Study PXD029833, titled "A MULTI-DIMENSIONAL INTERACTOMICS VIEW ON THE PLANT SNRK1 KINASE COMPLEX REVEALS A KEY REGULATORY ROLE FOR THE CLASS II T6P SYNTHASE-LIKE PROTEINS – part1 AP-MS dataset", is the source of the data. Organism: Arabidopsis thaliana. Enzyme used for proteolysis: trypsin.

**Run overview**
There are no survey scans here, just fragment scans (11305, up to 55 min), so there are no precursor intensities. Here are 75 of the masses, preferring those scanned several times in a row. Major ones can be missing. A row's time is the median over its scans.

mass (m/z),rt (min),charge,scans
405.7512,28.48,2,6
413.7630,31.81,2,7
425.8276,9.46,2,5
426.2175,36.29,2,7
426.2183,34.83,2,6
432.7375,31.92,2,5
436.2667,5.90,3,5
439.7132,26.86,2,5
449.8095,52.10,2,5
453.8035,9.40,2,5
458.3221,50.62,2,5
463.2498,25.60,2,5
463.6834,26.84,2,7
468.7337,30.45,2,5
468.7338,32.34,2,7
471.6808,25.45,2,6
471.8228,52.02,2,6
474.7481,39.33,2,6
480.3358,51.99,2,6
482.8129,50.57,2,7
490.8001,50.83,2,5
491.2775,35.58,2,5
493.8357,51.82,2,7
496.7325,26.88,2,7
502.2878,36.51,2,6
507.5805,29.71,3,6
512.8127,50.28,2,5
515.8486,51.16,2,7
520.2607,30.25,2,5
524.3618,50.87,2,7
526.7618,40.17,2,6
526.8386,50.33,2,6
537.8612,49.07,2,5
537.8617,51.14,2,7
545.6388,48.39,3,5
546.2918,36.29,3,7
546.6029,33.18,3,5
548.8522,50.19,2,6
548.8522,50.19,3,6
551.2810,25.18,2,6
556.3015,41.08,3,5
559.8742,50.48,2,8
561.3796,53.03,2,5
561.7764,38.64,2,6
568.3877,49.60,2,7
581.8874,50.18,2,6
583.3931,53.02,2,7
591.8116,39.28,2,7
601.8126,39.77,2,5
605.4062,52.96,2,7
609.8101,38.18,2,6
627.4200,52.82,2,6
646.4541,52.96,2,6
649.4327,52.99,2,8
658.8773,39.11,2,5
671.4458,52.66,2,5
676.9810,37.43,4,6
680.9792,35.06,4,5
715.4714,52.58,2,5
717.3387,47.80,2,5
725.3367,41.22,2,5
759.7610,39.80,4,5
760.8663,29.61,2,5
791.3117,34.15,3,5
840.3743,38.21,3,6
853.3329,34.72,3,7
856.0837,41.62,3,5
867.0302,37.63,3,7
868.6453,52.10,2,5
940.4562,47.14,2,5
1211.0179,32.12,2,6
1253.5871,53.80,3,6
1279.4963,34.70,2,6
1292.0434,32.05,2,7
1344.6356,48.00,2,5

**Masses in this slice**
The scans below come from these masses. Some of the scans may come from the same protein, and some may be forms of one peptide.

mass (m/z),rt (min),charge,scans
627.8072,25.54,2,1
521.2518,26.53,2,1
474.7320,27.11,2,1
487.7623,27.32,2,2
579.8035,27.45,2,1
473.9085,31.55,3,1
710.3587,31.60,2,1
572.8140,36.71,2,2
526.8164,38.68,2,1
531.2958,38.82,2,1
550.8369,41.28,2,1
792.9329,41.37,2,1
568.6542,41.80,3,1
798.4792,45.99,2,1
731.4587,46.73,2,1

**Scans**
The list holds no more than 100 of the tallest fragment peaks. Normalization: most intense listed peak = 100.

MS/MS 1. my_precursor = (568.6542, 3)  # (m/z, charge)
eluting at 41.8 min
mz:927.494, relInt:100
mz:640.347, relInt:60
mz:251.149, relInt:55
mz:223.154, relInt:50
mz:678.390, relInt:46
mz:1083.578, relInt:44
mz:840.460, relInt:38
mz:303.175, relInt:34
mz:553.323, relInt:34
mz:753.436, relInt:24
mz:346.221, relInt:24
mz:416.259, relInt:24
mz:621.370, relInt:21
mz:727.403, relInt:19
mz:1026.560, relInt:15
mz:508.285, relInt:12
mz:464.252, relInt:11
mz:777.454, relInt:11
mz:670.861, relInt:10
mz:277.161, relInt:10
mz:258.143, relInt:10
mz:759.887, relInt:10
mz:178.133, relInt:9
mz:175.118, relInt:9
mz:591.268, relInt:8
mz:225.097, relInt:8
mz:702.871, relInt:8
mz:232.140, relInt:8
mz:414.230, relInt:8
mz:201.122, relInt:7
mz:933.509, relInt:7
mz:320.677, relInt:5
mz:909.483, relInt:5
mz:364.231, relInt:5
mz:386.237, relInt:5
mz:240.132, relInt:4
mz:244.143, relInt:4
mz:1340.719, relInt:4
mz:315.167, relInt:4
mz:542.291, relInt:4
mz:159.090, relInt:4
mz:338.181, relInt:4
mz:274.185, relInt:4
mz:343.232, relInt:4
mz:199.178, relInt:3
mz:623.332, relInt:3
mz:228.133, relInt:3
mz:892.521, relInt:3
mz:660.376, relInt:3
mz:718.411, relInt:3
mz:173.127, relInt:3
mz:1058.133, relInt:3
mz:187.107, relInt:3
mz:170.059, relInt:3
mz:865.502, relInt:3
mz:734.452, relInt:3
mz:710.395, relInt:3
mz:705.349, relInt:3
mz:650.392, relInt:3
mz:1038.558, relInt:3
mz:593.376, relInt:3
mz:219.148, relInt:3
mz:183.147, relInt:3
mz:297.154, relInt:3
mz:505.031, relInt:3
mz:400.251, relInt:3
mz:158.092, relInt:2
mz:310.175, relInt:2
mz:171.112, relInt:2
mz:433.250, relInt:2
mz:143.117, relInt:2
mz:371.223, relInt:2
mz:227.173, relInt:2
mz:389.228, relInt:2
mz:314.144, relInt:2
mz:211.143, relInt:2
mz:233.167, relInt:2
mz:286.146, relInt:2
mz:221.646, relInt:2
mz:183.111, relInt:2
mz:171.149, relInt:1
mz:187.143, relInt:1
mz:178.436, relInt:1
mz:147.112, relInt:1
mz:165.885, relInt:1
Identified fragments:
927.49	y9
640.35	y6
251.15	b2
223.15	a2
678.39	b7
1083.58	y11
840.46	y8
303.18	y3
553.32	y5
753.44	y7
346.22	b3-H2O
416.26	y4
621.37	b6
727.40	y15^2
1026.56	y10
508.29	b5
464.25	y9^2
777.45	b8
670.86	y14^2
277.16	y5^2
258.14	internal LSG
175.12	y1
225.10	internal SH
232.14	y2
201.12	internal LS
933.51	b10-H2O
320.68	y6^2
909.48	y9-H2O
364.23	b3
240.13	internal LSG-H2O
1340.72	y14
542.29	y11^2
338.18	internal LSH
199.18	internal LL-CO
228.13	internal GLG
660.38	b7-H2O
173.13	internal LS-CO
187.11	internal VS
650.39	a7
593.38	a6
158.09	y1-NH3
171.11	internal GL
433.25	b4-H2O
143.12	internal GL-CO
371.22	internal LLSG
227.17	internal LL
389.23	b8^2
286.15	y3-NH3
183.11	internal LS-H2O
Proposed sequence: HLLSGLGVSSLSHIAGR
Match confidence: 99%

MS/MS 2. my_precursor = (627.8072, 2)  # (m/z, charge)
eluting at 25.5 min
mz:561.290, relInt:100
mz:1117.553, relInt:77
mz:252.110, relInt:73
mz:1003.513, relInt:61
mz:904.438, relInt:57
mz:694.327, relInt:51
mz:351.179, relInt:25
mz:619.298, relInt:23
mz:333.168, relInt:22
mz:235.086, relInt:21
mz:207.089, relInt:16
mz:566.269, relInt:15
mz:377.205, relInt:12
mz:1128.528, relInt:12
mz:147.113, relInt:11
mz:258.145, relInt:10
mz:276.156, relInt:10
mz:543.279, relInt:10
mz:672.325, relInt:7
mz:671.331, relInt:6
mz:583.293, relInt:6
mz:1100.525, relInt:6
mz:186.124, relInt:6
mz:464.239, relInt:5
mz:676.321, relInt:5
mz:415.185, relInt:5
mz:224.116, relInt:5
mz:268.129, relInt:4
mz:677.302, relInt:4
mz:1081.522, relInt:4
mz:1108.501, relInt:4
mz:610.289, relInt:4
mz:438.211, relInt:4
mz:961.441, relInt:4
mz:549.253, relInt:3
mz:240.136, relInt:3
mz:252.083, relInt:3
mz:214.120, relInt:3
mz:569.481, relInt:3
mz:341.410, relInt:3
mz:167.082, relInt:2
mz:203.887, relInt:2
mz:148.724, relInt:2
Identified fragments:
561.29	y5
1117.55	y10
252.11	b2
1003.51	y9
904.44	y8
694.33	b6
351.18	b3
619.30	parent-NH3^2
333.17	b3-H2O
235.09	b2-NH3
566.27	b5
377.21	y3
147.11	y1
258.15	y2-H2O
276.16	y2
543.28	y5-H2O
672.33	y6-NH3
671.33	y6-H2O
1100.53	y10-NH3
186.12	internal NV-CO
464.24	y4
676.32	b6-H2O
415.19	internal PSTE
224.12	a2
677.30	b6-NH3
1108.50	b10
438.21	b4
961.44	b9-H2O
214.12	internal NV
Proposed sequence: HNVSQQPSTEK
Match confidence: 99%

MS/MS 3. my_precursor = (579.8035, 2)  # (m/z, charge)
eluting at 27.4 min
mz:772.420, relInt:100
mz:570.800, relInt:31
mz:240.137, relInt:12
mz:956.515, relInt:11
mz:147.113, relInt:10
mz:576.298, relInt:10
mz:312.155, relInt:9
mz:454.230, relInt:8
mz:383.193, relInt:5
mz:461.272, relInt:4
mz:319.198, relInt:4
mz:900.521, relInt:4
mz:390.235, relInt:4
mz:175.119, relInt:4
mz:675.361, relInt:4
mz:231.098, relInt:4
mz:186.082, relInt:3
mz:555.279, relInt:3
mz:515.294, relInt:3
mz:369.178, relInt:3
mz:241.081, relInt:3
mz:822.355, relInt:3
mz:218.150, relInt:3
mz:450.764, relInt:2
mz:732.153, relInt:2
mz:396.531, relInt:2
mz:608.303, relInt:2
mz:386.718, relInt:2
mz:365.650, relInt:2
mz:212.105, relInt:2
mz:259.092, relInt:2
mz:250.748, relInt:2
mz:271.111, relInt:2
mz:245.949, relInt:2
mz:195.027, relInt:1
Identified fragments:
772.42	y8
570.80	parent-H2O^2
147.11	y1
576.30	y6
312.16	internal PVD
454.23	internal PVDAA
383.19	internal PVDA
461.27	y5
319.20	y3
900.52	y9
390.24	y4
675.36	y7
231.10	a2
555.28	internal PVDAAT
369.18	b3-H2O
241.08	b2-H2O
218.15	y2
450.76	y9^2
386.72	y8^2
259.09	b2
Proposed sequence: EEKPVDAATAK
Match confidence: 99%

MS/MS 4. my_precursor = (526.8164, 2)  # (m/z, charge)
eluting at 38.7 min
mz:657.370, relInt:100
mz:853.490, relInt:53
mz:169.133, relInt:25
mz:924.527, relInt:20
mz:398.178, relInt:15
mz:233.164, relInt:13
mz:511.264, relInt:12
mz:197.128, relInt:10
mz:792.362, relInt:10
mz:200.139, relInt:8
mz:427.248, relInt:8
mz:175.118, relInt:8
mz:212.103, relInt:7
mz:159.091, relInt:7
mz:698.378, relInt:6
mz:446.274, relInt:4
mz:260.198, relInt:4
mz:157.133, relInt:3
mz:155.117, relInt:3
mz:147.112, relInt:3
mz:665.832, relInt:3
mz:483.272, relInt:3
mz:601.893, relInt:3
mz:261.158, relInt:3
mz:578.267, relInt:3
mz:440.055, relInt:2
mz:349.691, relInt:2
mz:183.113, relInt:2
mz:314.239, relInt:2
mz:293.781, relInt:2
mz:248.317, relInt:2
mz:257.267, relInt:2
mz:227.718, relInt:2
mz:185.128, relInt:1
Identified fragments:
657.37	y5
853.49	y7
169.13	internal PV-CO
924.53	y8
398.18	internal PNW
511.26	internal PNWL
197.13	internal PV
200.14	b2
427.25	y7^2
212.10	internal PN
159.09	imm. W
446.27	y3
260.20	y2
147.11	y1
183.11	b2-NH3
Proposed sequence: KAPVPNWLK
Match confidence: 99%

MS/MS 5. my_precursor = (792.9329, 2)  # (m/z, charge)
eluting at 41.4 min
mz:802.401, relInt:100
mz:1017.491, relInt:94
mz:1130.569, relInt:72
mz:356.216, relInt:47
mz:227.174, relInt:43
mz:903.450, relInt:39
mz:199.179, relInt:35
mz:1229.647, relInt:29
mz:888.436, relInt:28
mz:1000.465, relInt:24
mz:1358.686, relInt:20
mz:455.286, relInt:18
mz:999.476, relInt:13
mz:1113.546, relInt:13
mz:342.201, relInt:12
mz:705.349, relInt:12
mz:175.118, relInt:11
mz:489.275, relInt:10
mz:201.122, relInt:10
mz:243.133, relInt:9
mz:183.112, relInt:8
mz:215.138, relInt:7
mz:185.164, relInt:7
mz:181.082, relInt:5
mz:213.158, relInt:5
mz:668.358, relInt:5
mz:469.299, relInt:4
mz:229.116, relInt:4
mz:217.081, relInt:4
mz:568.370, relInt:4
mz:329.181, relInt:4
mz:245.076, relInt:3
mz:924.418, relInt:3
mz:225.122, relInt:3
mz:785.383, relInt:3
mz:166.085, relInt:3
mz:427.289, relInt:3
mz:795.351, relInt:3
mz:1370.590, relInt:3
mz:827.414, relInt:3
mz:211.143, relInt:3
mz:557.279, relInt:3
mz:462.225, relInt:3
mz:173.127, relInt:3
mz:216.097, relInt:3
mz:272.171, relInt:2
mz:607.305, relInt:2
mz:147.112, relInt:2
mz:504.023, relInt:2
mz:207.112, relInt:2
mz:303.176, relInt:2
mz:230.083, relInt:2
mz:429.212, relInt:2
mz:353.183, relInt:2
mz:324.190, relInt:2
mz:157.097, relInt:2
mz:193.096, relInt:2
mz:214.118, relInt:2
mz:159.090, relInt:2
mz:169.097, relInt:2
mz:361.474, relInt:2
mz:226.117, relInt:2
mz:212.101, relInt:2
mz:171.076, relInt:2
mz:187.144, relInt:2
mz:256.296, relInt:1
Identified fragments:
802.40	y7
1017.49	y9
1130.57	y10
356.22	b3
227.17	b2
903.45	y8
199.18	a2
1229.65	y11
1000.47	y9-NH3
1358.69	y12
455.29	b4
999.48	y9-H2O
1113.55	y10-NH3
342.20	internal LEV
705.35	y6
175.12	y1
489.28	y4
201.12	internal EV-CO
243.13	internal LE
215.14	internal LE-CO
185.16	internal VL-CO
213.16	internal VL
229.12	internal EV
217.08	internal SE
568.37	b5
329.18	internal LNT
225.12	internal LE-H2O
427.29	a4
557.28	y10-NH3^2
216.10	internal NT
303.18	y2
324.19	internal LEV-H2O
Proposed sequence: LLEVLNTPSESVQR
Match confidence: 99%

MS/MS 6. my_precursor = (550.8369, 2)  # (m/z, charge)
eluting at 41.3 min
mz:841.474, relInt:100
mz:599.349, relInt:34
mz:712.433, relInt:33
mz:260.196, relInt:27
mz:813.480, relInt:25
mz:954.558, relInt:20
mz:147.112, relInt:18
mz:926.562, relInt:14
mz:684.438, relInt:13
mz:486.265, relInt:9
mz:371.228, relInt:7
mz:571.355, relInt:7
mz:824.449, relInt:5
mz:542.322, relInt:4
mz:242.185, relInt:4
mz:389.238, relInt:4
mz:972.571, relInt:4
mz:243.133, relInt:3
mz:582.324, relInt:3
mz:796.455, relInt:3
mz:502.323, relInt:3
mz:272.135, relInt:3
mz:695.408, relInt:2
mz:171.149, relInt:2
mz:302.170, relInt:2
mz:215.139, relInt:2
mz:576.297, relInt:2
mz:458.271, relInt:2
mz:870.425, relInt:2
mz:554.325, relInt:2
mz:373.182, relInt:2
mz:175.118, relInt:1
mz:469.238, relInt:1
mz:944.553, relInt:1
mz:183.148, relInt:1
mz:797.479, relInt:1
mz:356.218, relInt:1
Identified fragments:
841.47	b7
599.35	b5
712.43	b6
260.20	y2
813.48	a7
954.56	b8
147.11	y1
926.56	a8
684.44	a6
486.27	internal LRSE
371.23	y3-H2O
571.36	a5
824.45	b7-NH3
542.32	parent-NH3^2
242.19	y2-H2O
389.24	y3
243.13	internal EI
582.32	b5-NH3
502.32	y4
695.41	b6-NH3
215.14	internal EI-CO
373.18	internal RSE
356.22	internal IEI
Proposed sequence: ILRSEIEIK
Match confidence: 99%

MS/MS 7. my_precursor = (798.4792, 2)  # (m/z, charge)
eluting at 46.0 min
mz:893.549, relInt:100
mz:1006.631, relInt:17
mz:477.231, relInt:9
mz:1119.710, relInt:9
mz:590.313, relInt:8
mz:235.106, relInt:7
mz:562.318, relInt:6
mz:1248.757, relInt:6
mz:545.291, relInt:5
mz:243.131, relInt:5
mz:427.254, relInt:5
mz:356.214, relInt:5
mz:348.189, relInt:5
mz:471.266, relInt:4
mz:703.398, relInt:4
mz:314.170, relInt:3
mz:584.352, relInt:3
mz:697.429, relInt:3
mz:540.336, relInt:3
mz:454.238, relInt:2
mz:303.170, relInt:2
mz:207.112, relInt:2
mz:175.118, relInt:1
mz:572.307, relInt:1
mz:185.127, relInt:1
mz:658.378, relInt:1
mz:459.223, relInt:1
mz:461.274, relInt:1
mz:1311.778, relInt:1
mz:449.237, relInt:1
Identified fragments:
893.55	y8
1006.63	y9
477.23	b4
1119.71	y10
590.31	b5
235.11	b2
562.32	a5
1248.76	y11
243.13	internal LE
427.25	internal ALEL
356.21	internal LEL
348.19	b3
471.27	y4
703.40	b6
314.17	internal ALE
584.35	y5
697.43	y6
454.24	y4-NH3
207.11	a2
175.12	y1
572.31	b5-H2O
185.13	internal AL
459.22	b4-H2O
449.24	a4
Proposed sequence: YALELLPVILPQAR
Match confidence: 99%

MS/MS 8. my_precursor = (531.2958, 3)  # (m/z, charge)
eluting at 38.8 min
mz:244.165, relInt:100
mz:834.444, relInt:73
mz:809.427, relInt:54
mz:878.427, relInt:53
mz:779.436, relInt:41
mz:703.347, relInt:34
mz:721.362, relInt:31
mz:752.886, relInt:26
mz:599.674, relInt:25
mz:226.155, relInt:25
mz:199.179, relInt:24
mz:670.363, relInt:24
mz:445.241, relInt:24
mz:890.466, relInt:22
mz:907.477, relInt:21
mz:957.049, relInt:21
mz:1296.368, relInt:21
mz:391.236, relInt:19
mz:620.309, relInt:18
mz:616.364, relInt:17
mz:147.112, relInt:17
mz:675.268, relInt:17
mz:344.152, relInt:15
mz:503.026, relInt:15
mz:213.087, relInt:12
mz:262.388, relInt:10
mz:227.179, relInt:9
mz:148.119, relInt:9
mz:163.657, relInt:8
Identified fragments: no assignments
Proposed sequence: unknown

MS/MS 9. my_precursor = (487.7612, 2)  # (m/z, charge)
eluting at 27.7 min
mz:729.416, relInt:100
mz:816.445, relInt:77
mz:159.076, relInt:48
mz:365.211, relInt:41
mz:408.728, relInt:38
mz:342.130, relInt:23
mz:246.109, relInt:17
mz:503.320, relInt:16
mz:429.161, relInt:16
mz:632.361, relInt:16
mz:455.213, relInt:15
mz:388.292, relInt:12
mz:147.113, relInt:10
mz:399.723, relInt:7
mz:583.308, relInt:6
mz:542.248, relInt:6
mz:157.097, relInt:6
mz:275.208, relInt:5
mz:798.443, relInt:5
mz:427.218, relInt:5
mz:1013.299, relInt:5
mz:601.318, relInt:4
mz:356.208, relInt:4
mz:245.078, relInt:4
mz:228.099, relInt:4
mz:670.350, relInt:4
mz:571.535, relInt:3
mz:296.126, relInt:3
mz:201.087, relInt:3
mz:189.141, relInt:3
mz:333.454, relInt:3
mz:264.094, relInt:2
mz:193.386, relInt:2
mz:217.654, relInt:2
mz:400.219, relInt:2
Identified fragments:
729.42	y6
816.45	y7
159.08	b2
365.21	y6^2
408.73	y7^2
342.13	internal PED
246.11	b3
503.32	y4
429.16	internal SPED
632.36	y5
455.21	internal PEDL
388.29	y3
147.11	y1
399.72	y7-H2O^2
583.31	internal PEDLK
275.21	y2
798.44	y7-H2O
356.21	y6-H2O^2
245.08	internal ED
228.10	b3-H2O
400.22	y7-NH3^2
Proposed sequence: SASPEDLKK
Match confidence: 99%

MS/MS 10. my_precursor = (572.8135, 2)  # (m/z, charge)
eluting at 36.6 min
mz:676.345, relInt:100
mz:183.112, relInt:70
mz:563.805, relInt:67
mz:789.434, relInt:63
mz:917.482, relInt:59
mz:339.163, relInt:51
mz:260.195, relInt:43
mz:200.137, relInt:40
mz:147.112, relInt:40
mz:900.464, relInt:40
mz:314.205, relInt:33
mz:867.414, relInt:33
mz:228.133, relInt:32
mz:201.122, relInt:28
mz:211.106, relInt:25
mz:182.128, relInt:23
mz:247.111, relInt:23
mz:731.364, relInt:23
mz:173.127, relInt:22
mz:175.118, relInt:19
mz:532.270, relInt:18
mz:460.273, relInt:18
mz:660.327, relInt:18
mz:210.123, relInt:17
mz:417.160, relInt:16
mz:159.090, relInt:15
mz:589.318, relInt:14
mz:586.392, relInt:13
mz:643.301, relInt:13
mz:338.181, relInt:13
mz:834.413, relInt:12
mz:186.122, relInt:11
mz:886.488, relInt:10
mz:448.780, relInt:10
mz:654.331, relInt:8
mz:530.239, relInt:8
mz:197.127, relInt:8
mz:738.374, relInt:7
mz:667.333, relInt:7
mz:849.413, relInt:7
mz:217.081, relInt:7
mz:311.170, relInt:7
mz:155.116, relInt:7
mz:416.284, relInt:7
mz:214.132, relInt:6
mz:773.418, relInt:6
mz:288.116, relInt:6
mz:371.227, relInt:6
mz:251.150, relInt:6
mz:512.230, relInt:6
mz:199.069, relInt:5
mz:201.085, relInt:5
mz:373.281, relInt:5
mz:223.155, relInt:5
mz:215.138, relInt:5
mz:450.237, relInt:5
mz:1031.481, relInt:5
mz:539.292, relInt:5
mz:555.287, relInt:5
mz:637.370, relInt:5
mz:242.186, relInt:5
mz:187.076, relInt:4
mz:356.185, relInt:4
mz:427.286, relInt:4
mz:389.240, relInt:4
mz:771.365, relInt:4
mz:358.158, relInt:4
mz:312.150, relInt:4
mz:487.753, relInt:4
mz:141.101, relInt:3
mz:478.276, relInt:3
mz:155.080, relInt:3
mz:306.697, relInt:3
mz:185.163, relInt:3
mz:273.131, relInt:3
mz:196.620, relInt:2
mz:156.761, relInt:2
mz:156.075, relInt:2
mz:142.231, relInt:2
Identified fragments:
676.35	y6
183.11	internal LS-H2O
563.81	parent-H2O^2
789.43	y7
917.48	y8
339.16	b3-NH3
260.20	y2
200.14	a2
147.11	y1
900.46	y8-NH3
867.41	b8-H2O
228.13	b2
201.12	internal LS
211.11	b2-NH3
173.13	internal LS-CO
460.27	y4
210.12	b2-H2O
417.16	internal SEAE
589.32	y5
338.18	b3-H2O
738.37	b7-H2O
667.33	b6-H2O
217.08	internal SE
288.12	internal SEA
371.23	y3-H2O
199.07	internal SE-H2O
201.09	internal EA
450.24	y8-H2O^2
242.19	y2-H2O
389.24	y3
Proposed sequence: QVQLSEAEIK
Match confidence: 99%
Likely interfering peptide: LNWAQAGAGEK (2+), giving y6 532.27, y7 660.33, y8 731.36, y10 1031.48

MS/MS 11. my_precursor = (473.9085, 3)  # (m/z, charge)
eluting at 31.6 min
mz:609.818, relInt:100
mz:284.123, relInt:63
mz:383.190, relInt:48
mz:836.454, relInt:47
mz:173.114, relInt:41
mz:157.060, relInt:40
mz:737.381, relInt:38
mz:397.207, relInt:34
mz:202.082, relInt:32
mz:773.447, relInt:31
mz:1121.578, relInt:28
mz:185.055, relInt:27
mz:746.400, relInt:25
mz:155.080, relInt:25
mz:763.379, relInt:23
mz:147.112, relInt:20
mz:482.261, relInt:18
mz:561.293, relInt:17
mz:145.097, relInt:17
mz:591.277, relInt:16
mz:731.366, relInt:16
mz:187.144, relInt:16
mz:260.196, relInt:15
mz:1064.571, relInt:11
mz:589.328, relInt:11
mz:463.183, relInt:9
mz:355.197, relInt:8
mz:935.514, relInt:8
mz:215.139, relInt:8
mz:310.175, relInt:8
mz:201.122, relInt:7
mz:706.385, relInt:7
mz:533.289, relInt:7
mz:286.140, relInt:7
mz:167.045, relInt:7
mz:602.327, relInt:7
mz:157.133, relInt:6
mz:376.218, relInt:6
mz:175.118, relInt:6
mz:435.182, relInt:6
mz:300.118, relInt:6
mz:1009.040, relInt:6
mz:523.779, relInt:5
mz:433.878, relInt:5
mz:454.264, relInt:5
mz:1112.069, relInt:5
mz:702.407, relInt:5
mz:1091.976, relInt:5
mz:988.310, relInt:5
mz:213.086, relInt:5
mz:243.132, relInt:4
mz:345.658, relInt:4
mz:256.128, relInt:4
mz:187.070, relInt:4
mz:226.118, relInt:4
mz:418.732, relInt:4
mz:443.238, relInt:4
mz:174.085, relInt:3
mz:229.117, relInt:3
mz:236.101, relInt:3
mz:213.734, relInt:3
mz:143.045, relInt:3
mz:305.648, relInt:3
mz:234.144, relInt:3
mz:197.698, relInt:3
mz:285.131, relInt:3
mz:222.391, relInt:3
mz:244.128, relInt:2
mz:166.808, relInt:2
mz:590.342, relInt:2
Identified fragments:
609.82	y11^2
284.12	internal PGE
383.19	internal PGEV
836.45	y7
737.38	y6
397.21	y3
202.08	b2
1121.58	y10
185.06	b2-NH3
155.08	internal PG
147.11	y1
482.26	internal PGEVV
561.29	y10^2
591.28	y5-H2O
1064.57	y9
463.18	internal PDSY
935.51	y8
310.18	y2
201.12	internal EV-CO
286.14	internal GEV
300.12	internal PDS
523.78	y9-H2O^2
213.09	internal PD
187.07	internal GE
418.73	y7^2
174.09	a2
229.12	internal EV
Proposed sequence: SNPGEVVKPDSYK
Match confidence: 99%

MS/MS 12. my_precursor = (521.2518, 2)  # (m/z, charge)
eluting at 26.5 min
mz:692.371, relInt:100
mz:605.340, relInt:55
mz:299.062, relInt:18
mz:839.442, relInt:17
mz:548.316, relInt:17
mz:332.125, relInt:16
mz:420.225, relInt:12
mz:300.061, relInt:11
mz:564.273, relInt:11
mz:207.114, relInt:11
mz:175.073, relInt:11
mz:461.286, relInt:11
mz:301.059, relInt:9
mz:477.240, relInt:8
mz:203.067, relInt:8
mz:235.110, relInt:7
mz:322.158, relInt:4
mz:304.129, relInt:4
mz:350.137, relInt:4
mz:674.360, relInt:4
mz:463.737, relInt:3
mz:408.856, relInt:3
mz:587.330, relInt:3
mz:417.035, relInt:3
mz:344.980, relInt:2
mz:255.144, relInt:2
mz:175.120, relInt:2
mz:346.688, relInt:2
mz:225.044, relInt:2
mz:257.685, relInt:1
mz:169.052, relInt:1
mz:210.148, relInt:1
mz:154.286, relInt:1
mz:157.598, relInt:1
Identified fragments:
692.37	y7
605.34	y6
839.44	y8
548.32	y5
332.13	b3-H2O
420.23	y8^2
207.11	internal SF-CO
175.07	a2
461.29	y4
203.07	b2
235.11	internal SF
350.14	b3
674.36	y7-H2O
463.74	y9^2
587.33	y6-H2O
346.69	y7^2
Proposed sequence: DSFSGSGTRK
Match confidence: 99%

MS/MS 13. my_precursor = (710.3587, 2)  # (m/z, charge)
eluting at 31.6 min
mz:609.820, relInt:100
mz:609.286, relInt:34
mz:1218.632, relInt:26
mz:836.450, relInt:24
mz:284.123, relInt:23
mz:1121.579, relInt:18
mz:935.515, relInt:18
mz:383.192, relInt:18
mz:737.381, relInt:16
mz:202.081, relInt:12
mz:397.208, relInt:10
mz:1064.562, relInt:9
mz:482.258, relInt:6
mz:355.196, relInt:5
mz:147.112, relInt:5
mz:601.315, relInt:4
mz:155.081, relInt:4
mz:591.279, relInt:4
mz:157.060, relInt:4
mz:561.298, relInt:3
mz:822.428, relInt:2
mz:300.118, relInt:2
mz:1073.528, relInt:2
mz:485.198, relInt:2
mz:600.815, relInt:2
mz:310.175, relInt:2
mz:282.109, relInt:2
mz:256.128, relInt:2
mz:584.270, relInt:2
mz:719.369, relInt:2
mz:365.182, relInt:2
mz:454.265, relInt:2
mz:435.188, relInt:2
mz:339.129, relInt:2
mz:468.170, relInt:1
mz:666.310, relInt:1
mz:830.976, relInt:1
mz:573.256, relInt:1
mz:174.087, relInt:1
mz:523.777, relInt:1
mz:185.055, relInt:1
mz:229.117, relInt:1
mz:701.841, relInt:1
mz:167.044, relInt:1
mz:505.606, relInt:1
Same neutral mass as scan 11, at another charge and at about the same time. Shared peaks include that scan's y3, y6, y7, y8, y9, y10, y10^2 and y11^2.
Identified fragments:
609.82	y11^2
609.29	y5
1218.63	y11
836.45	y7
284.12	internal PGE
1121.58	y10
935.52	y8
383.19	internal PGEV
737.38	y6
202.08	b2
397.21	y3
1064.56	y9
482.26	internal PGEVV
147.11	y1
155.08	internal PG
591.28	y5-H2O
561.30	y10^2
300.12	internal PDS
485.20	b5
600.82	y11-H2O^2
310.18	y2
282.11	b3-NH3
584.27	b6
719.37	y6-H2O
339.13	b4-NH3
468.17	b5-NH3
666.31	b7-NH3
174.09	a2
523.78	y9-H2O^2
185.06	b2-NH3
229.12	internal EV
701.84	parent-NH3^2
Proposed sequence: SNPGEVVKPDSYK
Match confidence: 99%

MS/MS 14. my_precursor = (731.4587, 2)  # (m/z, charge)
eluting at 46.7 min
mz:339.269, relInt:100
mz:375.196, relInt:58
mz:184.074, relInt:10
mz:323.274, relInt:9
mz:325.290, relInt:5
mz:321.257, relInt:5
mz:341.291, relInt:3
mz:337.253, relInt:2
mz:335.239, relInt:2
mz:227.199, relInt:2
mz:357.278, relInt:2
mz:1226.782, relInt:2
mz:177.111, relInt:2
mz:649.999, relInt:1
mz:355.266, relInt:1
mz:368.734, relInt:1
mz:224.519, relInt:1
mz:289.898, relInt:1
Identified fragments: no assignments
Proposed sequence: no confident match

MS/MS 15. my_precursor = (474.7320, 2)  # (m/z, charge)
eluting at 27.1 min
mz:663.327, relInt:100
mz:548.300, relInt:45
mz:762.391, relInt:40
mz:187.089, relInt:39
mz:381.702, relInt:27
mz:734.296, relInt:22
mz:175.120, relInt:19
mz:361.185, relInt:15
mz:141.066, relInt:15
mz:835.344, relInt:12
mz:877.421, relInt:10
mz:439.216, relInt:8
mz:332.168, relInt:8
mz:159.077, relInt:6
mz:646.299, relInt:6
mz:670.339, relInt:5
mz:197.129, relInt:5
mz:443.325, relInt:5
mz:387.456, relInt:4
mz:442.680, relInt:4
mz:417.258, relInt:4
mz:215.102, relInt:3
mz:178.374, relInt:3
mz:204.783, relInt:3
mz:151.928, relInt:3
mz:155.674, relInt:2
Identified fragments:
663.33	y5
548.30	y4
762.39	y6
381.70	y6^2
175.12	y1
877.42	y7
439.22	y7^2
332.17	y5^2
159.08	a2
646.30	y5-NH3
417.26	y3
215.10	internal DV
Proposed sequence: ADVDMNKR
Match confidence: 99%

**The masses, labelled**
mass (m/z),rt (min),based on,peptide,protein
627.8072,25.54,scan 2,HNVSQQPSTEK,Cyclin-like protein (A0A1P8AML1)
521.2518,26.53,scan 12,DSFSGSGTRK,-
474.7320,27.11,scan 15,ADVDMNKR,RPS18A
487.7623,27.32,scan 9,SASPEDLKK,ATJ3
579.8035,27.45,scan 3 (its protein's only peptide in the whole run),EEKPVDAATAK,PPI1 (rests on one peptide)
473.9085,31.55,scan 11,SNPGEVVKPDSYK,ATJ3
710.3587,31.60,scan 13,SNPGEVVKPDSYK,ATJ3
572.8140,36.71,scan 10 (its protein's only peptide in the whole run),QVQLSEAEIK,TOPP4 (rests on one peptide)
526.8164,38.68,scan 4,KAPVPNWLK,Cyclin-like protein (A0A1P8AML1)
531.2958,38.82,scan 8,not assigned,-
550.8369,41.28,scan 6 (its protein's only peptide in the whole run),ILRSEIEIK,Uncharacterized protein (A0A654FQE5) (rests on one peptide)
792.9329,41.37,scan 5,LLEVLNTPSESVQR,ILA
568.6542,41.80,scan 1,HLLSGLGVSSLSHIAGR,Ubiquitin-like domain-containing protein (Q9FH07)
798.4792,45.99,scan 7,YALELLPVILPQAR,ILA
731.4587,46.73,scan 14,not assigned,-

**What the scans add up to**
- Scans 2 and 4: 2 peptides of Cyclin-like protein (At1g70620, A0A1P8AML1). These scans cover residues 105-113 and 299-309 of its 630 residues.
- Scans 5 and 7: 2 peptides of Protein ILITYHIA (ILA, F4I893). These scans cover residues 402-415 and 1367-1380 of its 2696 residues.
- Scans 9, 11 and 13: 2 peptides of Chaperone protein dnaJ 3 (ATJ3, Q94AW8). These scans cover residues 24-32 and 303-315 of its 420 residues.